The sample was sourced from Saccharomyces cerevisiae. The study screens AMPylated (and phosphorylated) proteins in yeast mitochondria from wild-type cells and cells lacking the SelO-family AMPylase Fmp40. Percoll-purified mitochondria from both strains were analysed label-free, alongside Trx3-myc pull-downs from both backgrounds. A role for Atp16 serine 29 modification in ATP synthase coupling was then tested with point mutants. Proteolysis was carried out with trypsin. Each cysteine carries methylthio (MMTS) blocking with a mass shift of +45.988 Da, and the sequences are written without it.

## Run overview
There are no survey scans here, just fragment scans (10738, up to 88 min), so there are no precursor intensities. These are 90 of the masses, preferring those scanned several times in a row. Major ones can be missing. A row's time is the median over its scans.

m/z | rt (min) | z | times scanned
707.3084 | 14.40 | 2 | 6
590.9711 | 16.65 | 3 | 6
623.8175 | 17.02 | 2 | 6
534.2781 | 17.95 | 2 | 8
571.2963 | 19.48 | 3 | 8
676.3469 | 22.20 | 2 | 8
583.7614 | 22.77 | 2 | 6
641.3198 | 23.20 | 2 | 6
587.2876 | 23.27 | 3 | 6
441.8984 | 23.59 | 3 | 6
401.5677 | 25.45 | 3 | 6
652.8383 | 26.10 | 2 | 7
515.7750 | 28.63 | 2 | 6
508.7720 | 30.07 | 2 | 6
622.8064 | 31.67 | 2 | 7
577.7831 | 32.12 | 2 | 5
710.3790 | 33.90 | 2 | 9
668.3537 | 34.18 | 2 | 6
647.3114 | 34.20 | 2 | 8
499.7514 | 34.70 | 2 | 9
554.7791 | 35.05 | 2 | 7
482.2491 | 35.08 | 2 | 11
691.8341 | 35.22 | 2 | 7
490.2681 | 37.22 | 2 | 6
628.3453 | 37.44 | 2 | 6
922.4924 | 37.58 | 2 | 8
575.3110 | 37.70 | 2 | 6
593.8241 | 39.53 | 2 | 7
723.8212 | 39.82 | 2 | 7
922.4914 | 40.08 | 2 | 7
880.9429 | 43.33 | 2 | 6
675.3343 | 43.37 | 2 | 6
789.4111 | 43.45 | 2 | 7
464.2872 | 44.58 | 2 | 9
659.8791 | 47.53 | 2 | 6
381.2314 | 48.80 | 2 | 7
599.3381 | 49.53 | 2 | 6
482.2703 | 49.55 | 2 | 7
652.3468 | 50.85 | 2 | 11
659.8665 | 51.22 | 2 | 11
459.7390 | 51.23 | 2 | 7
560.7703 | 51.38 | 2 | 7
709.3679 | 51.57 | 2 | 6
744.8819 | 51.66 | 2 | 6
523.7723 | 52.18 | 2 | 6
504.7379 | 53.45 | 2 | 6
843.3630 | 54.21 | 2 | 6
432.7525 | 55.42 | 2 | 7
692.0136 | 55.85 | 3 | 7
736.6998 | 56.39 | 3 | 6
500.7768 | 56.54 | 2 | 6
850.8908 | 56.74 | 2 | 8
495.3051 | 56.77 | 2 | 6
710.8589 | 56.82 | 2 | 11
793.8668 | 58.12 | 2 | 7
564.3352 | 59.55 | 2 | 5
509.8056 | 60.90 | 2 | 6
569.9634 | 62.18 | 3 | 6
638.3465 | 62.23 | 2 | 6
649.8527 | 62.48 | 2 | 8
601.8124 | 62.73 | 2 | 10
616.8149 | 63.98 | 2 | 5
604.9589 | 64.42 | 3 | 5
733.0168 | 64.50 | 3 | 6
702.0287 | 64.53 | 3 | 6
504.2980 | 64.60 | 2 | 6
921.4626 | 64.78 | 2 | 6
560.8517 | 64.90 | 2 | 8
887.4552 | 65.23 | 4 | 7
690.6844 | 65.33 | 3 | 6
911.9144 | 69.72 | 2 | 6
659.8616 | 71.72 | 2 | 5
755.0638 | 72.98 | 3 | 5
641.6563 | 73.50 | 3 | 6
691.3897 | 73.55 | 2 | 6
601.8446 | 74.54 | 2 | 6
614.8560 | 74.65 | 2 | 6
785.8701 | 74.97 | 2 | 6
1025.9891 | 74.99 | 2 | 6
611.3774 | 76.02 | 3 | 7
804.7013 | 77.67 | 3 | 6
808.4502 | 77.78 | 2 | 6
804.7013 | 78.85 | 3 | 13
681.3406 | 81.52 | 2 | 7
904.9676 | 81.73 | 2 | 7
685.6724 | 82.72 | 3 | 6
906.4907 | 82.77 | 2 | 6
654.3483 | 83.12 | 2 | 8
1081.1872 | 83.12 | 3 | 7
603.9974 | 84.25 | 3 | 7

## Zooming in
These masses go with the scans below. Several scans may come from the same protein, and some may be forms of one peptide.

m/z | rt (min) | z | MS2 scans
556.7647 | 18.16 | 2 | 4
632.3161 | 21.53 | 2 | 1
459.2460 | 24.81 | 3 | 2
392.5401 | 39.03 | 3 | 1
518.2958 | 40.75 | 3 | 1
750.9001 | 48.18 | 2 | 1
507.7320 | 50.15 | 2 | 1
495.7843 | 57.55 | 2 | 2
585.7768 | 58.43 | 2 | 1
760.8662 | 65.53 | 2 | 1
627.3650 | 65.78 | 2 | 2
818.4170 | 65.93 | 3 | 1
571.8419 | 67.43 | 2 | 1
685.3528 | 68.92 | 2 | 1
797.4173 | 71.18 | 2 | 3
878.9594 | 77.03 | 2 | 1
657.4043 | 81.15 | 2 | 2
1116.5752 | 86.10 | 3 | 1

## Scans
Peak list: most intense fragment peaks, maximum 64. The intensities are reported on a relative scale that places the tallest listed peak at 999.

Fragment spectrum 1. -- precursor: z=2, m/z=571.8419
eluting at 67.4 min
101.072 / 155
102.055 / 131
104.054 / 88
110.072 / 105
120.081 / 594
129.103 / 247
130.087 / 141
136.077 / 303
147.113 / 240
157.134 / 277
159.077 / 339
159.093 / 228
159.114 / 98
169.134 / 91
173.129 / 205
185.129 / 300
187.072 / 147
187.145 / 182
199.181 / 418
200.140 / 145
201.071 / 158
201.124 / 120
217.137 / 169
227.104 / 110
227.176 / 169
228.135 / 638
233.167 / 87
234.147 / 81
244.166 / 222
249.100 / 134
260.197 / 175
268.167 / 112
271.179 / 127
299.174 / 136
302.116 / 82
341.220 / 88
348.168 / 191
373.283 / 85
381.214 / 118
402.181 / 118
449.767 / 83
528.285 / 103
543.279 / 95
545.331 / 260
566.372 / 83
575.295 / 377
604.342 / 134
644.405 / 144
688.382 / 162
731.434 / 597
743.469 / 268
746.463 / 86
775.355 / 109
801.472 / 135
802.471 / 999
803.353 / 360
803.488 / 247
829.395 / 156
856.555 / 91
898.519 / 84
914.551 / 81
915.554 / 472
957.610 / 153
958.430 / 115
Peptide matches:
* GGIIASVGDILK	99%
Annotated peaks: 129.103 y_1-H2O, 130.087 y_1-NH3, 147.113 y_1, 200.140 a_3, 228.135 b_3, 260.197 y_2, 341.220 b_4, 373.283 y_3, 449.767 y_9-NH3²⁺, 545.331 y_5, 644.405 y_6, 731.434 y_7, 802.471 y_8, 915.554 y_9

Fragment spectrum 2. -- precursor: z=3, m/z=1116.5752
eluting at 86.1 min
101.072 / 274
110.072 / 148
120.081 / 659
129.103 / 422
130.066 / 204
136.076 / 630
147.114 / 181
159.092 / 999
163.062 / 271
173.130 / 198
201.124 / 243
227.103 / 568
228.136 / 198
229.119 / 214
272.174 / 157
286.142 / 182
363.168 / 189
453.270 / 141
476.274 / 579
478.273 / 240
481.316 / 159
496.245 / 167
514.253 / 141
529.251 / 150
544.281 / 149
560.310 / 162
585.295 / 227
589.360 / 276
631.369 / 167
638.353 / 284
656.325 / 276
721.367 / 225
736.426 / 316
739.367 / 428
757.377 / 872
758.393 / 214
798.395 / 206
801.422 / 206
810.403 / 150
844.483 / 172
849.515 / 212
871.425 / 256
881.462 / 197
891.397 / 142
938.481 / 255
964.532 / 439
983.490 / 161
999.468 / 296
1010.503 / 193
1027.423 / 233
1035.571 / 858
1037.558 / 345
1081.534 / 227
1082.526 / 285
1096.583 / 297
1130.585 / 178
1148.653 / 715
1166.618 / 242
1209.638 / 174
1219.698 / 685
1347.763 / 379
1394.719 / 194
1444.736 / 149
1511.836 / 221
Peptide matches:
* EVLGDAATPEIINAWGEAYQAIADIFITVEK	99%
Annotated peaks: 101.072 immonium Q, 120.081 immonium F, 129.103 y_1-H2O, 130.066 y_2-NH3²⁺, 136.076 immonium Y, 147.114 y_1, 159.092 immonium W, 201.124 a_2, 227.103 int PE, 228.136 int IN, 229.119 b_2, 286.142 int LGD, 363.168 int AYQ, 453.270 int PEII, 476.274 y_4, 496.245 b_5-H2O, 514.253 b_5, 585.295 b_6, 589.360 y_5, 638.353 int PEIINA, 656.325 b_7, 736.426 y_6, 739.367 b_8-H2O, 757.377 b_8, 849.515 y_7, 964.532 y_8, 1035.571 y_9, 1148.653 y_10, 1209.638 b_12, 1219.698 y_11, 1347.763 y_12, 1394.719 b_14

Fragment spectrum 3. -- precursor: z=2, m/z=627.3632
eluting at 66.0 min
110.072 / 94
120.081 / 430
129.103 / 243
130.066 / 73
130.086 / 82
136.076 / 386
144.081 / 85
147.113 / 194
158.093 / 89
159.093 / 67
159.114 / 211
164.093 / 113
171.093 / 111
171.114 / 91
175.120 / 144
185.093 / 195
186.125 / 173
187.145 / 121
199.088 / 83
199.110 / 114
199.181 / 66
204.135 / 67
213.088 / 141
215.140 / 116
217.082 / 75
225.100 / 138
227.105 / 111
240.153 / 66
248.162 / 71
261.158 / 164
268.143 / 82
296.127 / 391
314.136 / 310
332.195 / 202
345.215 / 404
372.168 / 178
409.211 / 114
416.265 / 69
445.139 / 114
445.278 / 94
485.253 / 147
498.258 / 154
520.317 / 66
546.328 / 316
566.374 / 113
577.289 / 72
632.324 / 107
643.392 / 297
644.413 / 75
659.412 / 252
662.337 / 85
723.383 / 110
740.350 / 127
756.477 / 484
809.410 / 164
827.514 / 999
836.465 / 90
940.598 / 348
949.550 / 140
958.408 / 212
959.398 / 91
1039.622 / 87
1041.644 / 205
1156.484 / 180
Peptide matches:
* DPTLAINLLQR	99%
Annotated peaks: 158.093 y_1-NH3, 175.120 y_1, 185.093 a_2, 213.088 b_2, 296.127 b_3-H2O, 314.136 b_3, 409.211 b_4-H2O, 416.265 y_3, 498.258 b_5, 643.392 y_5, 756.477 y_6, 827.514 y_7, 940.598 y_8, 1041.644 y_9

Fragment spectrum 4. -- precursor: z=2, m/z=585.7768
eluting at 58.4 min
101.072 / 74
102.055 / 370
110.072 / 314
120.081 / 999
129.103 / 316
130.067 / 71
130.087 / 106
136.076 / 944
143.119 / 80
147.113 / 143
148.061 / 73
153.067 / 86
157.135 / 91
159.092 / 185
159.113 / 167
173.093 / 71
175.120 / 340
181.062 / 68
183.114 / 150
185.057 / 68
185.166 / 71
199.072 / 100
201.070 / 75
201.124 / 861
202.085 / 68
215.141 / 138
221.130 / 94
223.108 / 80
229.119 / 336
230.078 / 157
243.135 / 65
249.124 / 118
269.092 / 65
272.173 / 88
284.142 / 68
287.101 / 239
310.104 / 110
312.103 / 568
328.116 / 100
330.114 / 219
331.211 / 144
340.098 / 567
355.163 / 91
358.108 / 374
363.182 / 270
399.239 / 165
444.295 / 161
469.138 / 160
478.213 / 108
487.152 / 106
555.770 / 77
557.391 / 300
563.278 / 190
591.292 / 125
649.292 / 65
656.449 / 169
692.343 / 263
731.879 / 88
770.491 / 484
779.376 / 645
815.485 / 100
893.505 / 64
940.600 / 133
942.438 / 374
Peptide matches:
* DLYSTLDGMR	99%
Annotated peaks: 136.076 immonium Y, 175.120 y_1, 201.124 a_2, 229.119 b_2, 363.182 y_3, 478.213 y_4, 591.292 y_5, 692.343 y_6, 779.376 y_7, 942.438 y_8

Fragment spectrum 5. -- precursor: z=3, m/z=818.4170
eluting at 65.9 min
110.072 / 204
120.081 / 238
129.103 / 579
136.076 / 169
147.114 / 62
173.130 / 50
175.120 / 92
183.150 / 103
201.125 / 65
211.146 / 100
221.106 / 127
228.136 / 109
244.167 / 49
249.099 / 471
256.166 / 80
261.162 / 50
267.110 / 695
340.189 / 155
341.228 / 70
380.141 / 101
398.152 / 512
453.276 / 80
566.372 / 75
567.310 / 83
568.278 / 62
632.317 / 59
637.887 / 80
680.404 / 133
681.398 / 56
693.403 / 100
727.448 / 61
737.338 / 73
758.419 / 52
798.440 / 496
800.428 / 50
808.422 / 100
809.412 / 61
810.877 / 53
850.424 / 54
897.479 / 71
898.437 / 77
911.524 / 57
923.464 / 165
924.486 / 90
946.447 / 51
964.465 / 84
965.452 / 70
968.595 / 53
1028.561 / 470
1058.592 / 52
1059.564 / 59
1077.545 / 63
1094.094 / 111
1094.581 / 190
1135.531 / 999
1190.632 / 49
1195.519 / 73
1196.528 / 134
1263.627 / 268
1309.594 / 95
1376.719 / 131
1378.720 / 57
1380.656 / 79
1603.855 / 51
Peptide matches:
* EHMPIEINLLKPDDDELYLR	99%
Annotated peaks: 110.072 immonium H, 136.076 immonium Y, 175.120 y_1, 183.150 int PI-CO, 211.146 int PI, 228.136 int IN, 249.099 b_2-H2O, 267.110 b_2, 340.189 int PIE, 380.141 b_3-H2O, 398.152 b_3, 453.276 int PIEI, 568.278 y_9²⁺, 632.317 y_10²⁺, 680.404 int PIEINL, 693.403 y_5, 737.338 b_6, 808.422 y_6, 850.424 b_7, 923.464 y_7, 946.447 b_8-H2O, 964.465 b_8, 1028.561 y_17²⁺, 1077.545 b_9, 1094.094 y_18²⁺, 1135.531 y_9, 1190.632 b_10, 1263.627 y_10, 1376.719 y_11, 1603.855 y_13

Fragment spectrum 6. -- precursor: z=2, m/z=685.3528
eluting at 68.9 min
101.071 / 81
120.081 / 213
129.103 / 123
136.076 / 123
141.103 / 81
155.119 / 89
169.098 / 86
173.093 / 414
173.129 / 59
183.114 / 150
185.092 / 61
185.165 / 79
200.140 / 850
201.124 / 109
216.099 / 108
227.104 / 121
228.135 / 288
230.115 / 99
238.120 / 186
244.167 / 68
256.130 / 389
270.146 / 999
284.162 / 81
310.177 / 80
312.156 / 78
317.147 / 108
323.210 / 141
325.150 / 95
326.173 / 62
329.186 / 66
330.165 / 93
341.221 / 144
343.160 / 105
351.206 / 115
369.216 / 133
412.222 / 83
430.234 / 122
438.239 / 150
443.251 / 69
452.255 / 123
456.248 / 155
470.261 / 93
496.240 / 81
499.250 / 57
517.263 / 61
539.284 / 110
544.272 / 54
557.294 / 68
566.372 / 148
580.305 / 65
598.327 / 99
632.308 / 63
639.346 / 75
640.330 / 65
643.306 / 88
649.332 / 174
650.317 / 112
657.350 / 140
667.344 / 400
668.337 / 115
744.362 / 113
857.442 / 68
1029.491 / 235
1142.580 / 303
Peptide matches:
* NILGDITFADYK	99%
Annotated peaks: 120.081 immonium F, 129.103 y_1-H2O, 136.076 immonium Y, 200.140 a_2, 228.135 b_2, 310.177 y_2, 323.210 b_3-H2O, 341.221 b_3, 496.240 y_4, 643.306 y_5, 744.362 y_6, 857.442 y_7, 1029.491 y_9, 1142.580 y_10
Another precursor seems to contribute: ISEIVDISQLPPG (2+), giving 173.093 y_2, 201.124 b_2, 270.146 y_3, 330.165 b_3, 443.251 b_4, 657.350 b_6

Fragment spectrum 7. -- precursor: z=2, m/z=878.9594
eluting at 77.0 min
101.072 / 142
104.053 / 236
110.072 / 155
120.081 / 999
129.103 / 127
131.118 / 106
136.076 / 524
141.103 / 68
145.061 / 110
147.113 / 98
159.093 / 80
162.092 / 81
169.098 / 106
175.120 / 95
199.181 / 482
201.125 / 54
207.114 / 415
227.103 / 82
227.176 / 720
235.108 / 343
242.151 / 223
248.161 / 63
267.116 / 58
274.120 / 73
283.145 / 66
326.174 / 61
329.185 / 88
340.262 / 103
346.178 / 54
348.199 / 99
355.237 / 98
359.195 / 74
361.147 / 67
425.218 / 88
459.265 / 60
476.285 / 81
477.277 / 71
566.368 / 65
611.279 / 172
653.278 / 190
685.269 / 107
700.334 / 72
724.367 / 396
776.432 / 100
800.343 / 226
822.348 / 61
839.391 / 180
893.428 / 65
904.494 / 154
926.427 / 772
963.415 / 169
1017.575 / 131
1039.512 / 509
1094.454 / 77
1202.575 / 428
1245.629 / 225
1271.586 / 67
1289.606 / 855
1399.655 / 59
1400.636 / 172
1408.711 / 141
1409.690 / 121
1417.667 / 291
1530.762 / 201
Peptide matches:
* ILLQSYISDLGEYSR	99%
Annotated peaks: 101.072 immonium Q, 136.076 immonium Y, 175.120 y_1, 199.181 a_2, 201.125 int IS, 227.176 b_2, 242.151 int LQ, 329.185 int LQS, 340.262 b_3, 355.237 int LLQ, 425.218 y_3, 611.279 y_5, 700.334 y_12-H2O²⁺, 724.367 y_6, 839.391 y_7, 926.427 y_8, 1039.512 y_9, 1202.575 y_10, 1271.586 y_11-H2O, 1289.606 y_11, 1399.655 y_12-H2O, 1400.636 y_12-NH3, 1417.667 y_12, 1530.762 y_13

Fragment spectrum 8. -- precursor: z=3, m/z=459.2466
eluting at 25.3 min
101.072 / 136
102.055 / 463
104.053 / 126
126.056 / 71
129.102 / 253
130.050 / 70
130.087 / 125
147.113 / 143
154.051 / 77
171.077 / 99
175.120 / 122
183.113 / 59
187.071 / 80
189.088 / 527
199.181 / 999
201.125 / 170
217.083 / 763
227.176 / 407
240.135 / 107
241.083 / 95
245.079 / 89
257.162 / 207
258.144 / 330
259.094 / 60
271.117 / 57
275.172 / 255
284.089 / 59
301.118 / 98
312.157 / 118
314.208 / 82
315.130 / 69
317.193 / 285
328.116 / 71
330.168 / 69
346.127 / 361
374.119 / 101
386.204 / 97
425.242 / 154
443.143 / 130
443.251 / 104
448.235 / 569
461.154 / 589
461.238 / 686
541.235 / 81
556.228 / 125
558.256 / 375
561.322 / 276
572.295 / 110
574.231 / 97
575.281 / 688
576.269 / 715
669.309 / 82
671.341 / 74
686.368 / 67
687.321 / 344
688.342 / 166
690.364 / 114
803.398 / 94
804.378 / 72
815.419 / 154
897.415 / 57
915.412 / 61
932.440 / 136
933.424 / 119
Peptide matches:
* KVVEETELMAAR	90%
Annotated peaks: 102.055 immonium E, 104.053 immonium M, 175.120 y_1, 317.193 y_3, 448.235 y_4, 561.322 y_5, 690.364 y_6, 815.419 b_7

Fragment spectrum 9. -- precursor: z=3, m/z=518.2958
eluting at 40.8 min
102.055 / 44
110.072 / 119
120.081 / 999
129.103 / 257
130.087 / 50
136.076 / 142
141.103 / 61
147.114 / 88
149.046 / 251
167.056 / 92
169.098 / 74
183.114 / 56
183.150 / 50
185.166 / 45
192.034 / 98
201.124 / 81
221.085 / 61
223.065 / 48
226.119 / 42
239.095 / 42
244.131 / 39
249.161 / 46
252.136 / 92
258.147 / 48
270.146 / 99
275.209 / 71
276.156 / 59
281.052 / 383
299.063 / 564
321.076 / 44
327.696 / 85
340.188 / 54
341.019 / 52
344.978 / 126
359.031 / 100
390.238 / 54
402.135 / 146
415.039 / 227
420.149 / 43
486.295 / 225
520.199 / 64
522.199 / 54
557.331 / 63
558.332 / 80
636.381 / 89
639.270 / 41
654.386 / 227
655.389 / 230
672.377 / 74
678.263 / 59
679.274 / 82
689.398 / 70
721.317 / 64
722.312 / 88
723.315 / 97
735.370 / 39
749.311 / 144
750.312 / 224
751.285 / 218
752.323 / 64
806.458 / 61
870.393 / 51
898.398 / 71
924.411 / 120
Peptide matches:
* KLLYGNIDFVDKK	90%
Annotated peaks: 120.081 immonium F, 129.103 y_1-H2O, 130.087 y_1-NH3, 136.076 immonium Y, 147.114 y_1, 275.209 y_2, 390.238 y_3, 558.332 b_5-NH3, 636.381 y_5, 672.377 b_6-NH3, 689.398 b_6

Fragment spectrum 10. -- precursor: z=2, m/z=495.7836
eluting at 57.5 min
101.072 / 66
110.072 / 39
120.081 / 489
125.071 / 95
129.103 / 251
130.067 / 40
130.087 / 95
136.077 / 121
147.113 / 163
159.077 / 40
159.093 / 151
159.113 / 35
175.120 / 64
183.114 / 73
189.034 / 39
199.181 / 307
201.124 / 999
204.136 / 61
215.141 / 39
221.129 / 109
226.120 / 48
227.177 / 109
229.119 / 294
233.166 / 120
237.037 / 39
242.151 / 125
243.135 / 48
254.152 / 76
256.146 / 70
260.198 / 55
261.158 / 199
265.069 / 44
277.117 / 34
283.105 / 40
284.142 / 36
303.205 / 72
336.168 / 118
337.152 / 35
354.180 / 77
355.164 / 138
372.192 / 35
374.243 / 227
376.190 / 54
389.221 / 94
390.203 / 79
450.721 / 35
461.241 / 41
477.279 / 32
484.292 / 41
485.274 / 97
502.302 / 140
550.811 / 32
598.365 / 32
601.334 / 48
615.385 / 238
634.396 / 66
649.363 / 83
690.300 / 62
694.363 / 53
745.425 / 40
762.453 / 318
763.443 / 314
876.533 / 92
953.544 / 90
Peptide matches:
* DLFLQLNK	99%
Annotated peaks: 101.072 immonium Q, 120.081 immonium F, 129.103 y_1-H2O, 130.087 y_1-NH3, 147.113 y_1, 201.124 a_2, 229.119 b_2, 242.151 int LQ, 261.158 y_2, 374.243 y_3, 376.190 b_3, 389.221 int FLQ, 484.292 y_4-H2O, 485.274 y_4-NH3, 502.302 y_4, 598.365 y_5-NH3, 615.385 y_5, 745.425 y_6-NH3, 762.453 y_6

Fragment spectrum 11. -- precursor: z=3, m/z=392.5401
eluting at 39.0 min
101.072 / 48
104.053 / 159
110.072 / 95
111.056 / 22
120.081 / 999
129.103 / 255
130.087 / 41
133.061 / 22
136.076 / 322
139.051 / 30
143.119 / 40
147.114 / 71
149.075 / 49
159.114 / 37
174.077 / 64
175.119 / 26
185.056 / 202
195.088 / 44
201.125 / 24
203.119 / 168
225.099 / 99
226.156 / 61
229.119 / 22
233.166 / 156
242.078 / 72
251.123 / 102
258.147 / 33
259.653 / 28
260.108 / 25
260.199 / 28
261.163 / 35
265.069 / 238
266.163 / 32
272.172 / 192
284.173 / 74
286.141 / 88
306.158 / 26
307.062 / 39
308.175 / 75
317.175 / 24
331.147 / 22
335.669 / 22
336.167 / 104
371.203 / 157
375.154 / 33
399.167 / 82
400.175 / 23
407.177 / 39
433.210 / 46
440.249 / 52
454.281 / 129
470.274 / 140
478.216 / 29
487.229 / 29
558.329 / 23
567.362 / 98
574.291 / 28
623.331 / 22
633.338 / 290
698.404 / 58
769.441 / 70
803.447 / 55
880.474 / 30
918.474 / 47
Peptide matches:
* FMQAMIGHLK	95%
Annotated peaks: 101.072 immonium Q, 104.053 immonium M, 110.072 immonium H, 120.081 immonium F, 129.103 y_1-H2O, 130.087 y_1-NH3, 147.114 y_1, 251.123 a_2, 260.199 y_2, 308.175 int IGH, 331.147 int MQA, 407.177 b_3, 454.281 y_4, 478.216 b_4, 567.362 y_5, 698.404 y_6, 769.441 y_7, 880.474 y_8-NH3

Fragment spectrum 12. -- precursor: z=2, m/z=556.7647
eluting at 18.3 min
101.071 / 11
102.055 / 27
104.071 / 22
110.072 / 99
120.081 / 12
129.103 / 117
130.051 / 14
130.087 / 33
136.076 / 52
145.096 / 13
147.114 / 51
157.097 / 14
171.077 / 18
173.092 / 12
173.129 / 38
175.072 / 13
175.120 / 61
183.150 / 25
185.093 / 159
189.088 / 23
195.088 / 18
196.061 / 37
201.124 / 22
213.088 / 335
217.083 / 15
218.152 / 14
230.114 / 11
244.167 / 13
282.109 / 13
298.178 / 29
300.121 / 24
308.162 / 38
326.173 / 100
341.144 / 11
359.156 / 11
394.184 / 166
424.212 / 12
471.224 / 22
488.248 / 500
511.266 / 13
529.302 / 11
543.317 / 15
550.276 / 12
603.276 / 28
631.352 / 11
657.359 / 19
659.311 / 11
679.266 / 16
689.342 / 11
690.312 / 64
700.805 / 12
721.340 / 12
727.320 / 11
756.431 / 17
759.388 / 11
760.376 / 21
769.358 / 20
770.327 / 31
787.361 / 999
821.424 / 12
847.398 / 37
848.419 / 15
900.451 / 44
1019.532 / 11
Peptide matches:
* DPIPSDPSER	99%
Annotated peaks: 102.055 immonium E, 175.120 y_1, 185.093 a_2, 189.088 int SE-CO, 213.088 b_2, 217.083 int SE, 282.109 int PSD-H2O, 298.178 a_3, 300.121 int PSD, 308.162 b_3-H2O, 326.173 b_3, 394.184 y_7²⁺, 471.224 y_4-NH3, 488.248 y_4, 603.276 y_5, 690.312 y_6, 769.358 y_7-H2O, 787.361 y_7, 900.451 y_8

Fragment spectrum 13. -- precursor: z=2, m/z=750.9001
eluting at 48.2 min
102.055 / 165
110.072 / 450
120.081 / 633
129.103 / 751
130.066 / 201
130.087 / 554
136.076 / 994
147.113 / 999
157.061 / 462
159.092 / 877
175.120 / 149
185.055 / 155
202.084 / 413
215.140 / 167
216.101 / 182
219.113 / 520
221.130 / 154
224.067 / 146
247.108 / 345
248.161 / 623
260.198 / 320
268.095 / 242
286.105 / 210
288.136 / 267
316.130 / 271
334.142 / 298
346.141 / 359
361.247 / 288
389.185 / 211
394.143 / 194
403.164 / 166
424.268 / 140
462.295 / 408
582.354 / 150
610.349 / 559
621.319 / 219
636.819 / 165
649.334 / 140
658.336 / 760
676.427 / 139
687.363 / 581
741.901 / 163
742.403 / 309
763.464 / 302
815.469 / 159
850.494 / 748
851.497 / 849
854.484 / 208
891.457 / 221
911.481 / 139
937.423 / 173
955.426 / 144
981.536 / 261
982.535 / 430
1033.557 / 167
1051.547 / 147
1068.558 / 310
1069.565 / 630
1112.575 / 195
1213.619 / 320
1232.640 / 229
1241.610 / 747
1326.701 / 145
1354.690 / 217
Peptide matches:
* RPVAWPFGSNELK	99%
Annotated peaks: 102.055 immonium E, 120.081 immonium F, 129.103 y_1-H2O, 130.087 y_1-NH3, 147.113 y_1, 159.092 immonium W, 260.198 y_2, 389.185 y_7-NH3²⁺, 424.268 b_4, 582.354 a_5, 610.349 b_5, 621.319 b_11²⁺, 741.901 p-H2O²⁺, 742.403 p-NH3²⁺, 854.484 b_7, 891.457 y_8, 911.481 b_8, 1112.575 b_10, 1213.619 a_11, 1241.610 b_11, 1326.701 y_12-H2O, 1354.690 b_12

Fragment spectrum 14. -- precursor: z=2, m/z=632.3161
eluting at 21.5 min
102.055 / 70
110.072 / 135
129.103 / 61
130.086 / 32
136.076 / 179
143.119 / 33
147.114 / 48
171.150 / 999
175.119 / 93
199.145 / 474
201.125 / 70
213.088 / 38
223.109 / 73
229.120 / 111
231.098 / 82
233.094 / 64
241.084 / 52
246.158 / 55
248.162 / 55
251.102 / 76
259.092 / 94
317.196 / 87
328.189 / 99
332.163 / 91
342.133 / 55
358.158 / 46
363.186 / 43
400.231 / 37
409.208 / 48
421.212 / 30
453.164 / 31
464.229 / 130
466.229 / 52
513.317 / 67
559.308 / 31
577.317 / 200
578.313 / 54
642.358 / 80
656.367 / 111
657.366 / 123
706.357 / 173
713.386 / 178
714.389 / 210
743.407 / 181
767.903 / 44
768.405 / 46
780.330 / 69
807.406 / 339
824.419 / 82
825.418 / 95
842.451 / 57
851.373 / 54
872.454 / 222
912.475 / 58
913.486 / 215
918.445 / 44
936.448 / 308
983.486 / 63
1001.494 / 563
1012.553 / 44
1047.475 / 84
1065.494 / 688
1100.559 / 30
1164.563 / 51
Peptide matches:
* VVEETELM[Oxidation]AAR	99%
Annotated peaks: 102.055 immonium E, 171.150 a_2, 175.119 y_1, 199.145 b_2, 201.125 int VE-CO, 213.088 int ET-H2O, 229.120 int VE, 231.098 int ET, 241.084 int EE-H2O, 246.158 y_2, 259.092 int EE, 317.196 y_3, 328.189 b_3, 332.163 int LM[Oxidation]A, 400.231 y_4-CH4SO, 464.229 y_4, 513.317 y_5-CH4SO, 577.317 y_5, 642.358 y_6-CH4SO, 706.357 y_6, 743.407 y_7-CH4SO, 807.406 y_7, 872.454 y_8-CH4SO, 918.445 y_8-H2O, 936.448 y_8, 1001.494 y_9-CH4SO, 1047.475 y_9-H2O, 1065.494 y_9, 1100.559 y_10-CH4SO, 1164.563 y_10

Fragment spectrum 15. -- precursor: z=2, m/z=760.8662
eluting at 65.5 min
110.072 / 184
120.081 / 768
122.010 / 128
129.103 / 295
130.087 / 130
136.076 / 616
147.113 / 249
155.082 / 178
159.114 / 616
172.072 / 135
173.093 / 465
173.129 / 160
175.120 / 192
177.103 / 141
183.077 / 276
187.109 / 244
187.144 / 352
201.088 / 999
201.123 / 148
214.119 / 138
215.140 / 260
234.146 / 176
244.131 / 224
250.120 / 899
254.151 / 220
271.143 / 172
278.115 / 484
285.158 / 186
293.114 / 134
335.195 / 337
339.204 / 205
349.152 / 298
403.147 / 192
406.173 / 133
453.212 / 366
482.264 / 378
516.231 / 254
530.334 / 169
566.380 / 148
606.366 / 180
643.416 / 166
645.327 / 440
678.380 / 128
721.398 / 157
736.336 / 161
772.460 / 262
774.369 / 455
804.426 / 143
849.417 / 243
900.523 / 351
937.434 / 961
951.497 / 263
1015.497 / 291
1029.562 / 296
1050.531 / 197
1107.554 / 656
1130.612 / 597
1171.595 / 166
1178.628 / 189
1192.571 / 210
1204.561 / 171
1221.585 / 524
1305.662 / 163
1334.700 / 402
Peptide matches:
* EAVNGLYEYFTSK	99%
Annotated peaks: 120.081 immonium F, 129.103 y_1-H2O, 130.087 y_1-NH3, 136.076 immonium Y, 147.113 y_1, 172.072 int NG, 173.093 a_2, 183.077 b_2-H2O, 201.088 b_2, 214.119 int VN, 234.146 y_2, 271.143 int VNG, 285.158 int AVN, 293.114 int YE, 335.195 y_3, 453.212 b_5-H2O, 482.264 y_4, 645.327 y_5, 774.369 y_6, 937.434 y_7, 1204.561 y_10-NH3, 1221.585 y_10

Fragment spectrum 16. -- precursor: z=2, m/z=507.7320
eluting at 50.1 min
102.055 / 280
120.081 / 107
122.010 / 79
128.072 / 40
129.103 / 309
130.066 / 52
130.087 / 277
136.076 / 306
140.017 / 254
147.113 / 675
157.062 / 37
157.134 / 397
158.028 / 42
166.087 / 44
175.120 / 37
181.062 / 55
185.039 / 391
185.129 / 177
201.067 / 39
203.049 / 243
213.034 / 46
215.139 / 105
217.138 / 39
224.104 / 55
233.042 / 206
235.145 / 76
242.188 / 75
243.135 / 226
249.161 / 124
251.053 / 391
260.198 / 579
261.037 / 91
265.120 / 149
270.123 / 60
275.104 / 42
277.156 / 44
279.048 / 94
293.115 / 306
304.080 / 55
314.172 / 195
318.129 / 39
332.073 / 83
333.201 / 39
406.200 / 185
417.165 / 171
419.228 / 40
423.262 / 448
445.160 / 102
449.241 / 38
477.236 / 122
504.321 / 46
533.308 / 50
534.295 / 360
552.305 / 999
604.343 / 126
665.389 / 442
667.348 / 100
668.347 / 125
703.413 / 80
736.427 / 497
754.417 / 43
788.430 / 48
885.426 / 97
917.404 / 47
Peptide matches:
* ECAIEYLK	90%
Annotated peaks: 102.055 a_1, 129.103 y_1-H2O, 130.087 y_1-NH3, 136.076 immonium Y, 147.113 y_1, 157.134 int AI-CO, 185.129 int AI, 215.139 int IE-CO, 242.188 y_2-H2O, 243.135 int IE, 249.161 int YL-CO, 251.053 a_2, 260.198 y_2, 261.037 b_2-H2O, 265.120 int EY-CO, 275.104 int EY-H2O, 277.156 int YL, 279.048 b_2, 293.115 int EY, 314.172 int AIE, 332.073 b_3-H2O, 333.201 y_5²⁺, 406.200 int IEY, 423.262 y_3, 445.160 b_4-H2O, 477.236 int AIEY, 534.295 y_4-H2O, 552.305 y_4, 665.389 y_5, 736.427 y_6, 885.426 y_7

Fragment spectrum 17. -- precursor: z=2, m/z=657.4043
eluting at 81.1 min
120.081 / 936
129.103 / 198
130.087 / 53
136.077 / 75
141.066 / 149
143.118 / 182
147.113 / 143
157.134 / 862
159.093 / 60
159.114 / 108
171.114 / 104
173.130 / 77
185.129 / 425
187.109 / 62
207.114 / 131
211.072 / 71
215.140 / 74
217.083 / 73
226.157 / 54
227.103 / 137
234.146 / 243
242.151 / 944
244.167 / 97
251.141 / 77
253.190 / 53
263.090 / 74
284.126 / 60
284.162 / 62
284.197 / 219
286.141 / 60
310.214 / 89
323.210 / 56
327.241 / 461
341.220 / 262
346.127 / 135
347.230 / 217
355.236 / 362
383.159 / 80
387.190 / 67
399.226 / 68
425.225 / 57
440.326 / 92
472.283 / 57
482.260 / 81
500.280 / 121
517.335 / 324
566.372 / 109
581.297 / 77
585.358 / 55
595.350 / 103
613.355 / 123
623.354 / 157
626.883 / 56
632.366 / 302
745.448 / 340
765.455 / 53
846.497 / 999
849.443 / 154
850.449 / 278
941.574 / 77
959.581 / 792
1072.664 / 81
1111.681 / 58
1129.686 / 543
Peptide matches:
* ALGLLTLDGIISK	99%
Annotated peaks: 129.103 y_1-H2O, 130.087 y_1-NH3, 143.118 int LG-CO, 147.113 y_1, 157.134 a_2, 171.114 int LG, 185.129 b_2, 215.140 int LT, 234.146 y_2, 242.151 b_3, 284.197 int LGL, 286.141 int LDG, 327.241 a_4, 347.230 y_3, 355.236 b_4, 387.190 int TLDG, 399.226 int LDGI, 517.335 y_5, 632.366 y_6, 745.448 y_7, 846.497 y_8, 941.574 y_9-H2O, 959.581 y_9, 1072.664 y_10, 1111.681 y_11-H2O, 1129.686 y_11

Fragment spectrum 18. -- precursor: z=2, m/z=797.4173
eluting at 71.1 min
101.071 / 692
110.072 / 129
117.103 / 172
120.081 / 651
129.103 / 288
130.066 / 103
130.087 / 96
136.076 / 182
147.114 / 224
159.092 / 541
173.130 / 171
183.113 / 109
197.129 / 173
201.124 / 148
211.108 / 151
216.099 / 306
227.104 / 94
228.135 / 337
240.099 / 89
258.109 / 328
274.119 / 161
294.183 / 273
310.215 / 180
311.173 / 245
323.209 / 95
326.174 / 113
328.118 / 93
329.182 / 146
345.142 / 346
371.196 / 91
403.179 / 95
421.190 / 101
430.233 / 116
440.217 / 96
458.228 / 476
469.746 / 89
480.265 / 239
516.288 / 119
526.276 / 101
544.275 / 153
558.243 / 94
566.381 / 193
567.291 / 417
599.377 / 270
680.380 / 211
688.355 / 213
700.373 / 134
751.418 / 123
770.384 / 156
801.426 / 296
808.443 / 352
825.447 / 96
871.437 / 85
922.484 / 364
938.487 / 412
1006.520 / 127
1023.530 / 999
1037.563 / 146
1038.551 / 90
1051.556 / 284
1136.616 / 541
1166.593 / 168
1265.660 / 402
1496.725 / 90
Peptide matches:
* LSQEITNGALSWFK	99%
Annotated peaks: 101.071 immonium Q, 120.081 immonium F, 129.103 y_1-H2O, 130.087 y_1-NH3, 147.114 y_1, 159.092 immonium W, 173.130 a_2, 183.113 b_2-H2O, 201.124 b_2, 216.099 int SQ, 240.099 int QE-H2O, 258.109 int QE, 274.119 int SW, 294.183 y_2, 311.173 b_3-H2O, 329.182 b_3, 345.142 int SQE, 371.196 int QEI, 403.179 int SWF-H2O, 421.190 int SWF, 430.233 a_4, 440.217 b_4-H2O, 458.228 b_4, 480.265 y_3, 567.291 y_4, 680.380 y_5, 688.355 y_12-H2O²⁺, 751.418 y_6, 808.443 y_7, 922.484 y_8, 1023.530 y_9, 1136.616 y_10, 1265.660 y_11

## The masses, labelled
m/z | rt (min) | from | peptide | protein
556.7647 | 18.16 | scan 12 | DPIPSDPSER | TOM20
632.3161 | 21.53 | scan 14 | VVEETELM[Oxidation]AAR | RSM25
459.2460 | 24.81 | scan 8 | KVVEETELMAAR | RSM25
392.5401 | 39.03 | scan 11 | FMQAMIGHLK | YHB1
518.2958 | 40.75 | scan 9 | KLLYGNIDFVDKK | ATG39
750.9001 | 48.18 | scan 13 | RPVAWPFGSNELK | STT4
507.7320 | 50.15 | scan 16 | ECAIEYLK | OM14
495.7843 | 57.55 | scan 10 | DLFLQLNK | STT4
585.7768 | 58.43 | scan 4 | DLYSTLDGMR | YOR385W
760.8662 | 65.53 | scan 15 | EAVNGLYEYFTSK | STT4
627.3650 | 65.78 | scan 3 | DPTLAINLLQR | STT4
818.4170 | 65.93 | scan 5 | EHMPIEINLLKPDDDELYLR | PKP1
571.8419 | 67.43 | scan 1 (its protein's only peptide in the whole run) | GGIIASVGDILK | NDC1 (rests on one peptide)
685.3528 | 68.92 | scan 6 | NILGDITFADYK | RMD8
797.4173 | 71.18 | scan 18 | LSQEITNGALSWFK | STT4
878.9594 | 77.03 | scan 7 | ILLQSYISDLGEYSR | STT4
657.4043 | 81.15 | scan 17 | ALGLLTLDGIISK | OM14
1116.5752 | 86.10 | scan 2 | EVLGDAATPEIINAWGEAYQAIADIFITVEK | YHB1

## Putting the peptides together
- Scans 2 and 11: 2 peptides of Flavohemoprotein (YHB1, P39676). These scans cover residues 108-138 and 367-376 of its 399 residues.
- Scans 3, 7, 10, 13, 15 and 18: 6 peptides of Phosphatidylinositol 4-kinase STT4 (STT4, P37297). These scans cover residues 971-985, 1266-1292, 1302-1309, 1366-1376 and 1708-1720 of its 1900 residues.
- Scans 8 and 14: 2 peptides of Small ribosomal subunit protein mS23 (RSM25, P40496). These scans cover residues 223-234 of its 264 residues.
- Scans 16 and 17: 2 peptides of Mitochondrial outer membrane protein OM14 (OM14, P38325). These scans cover residues 28-35 and 113-125 of its 134 residues.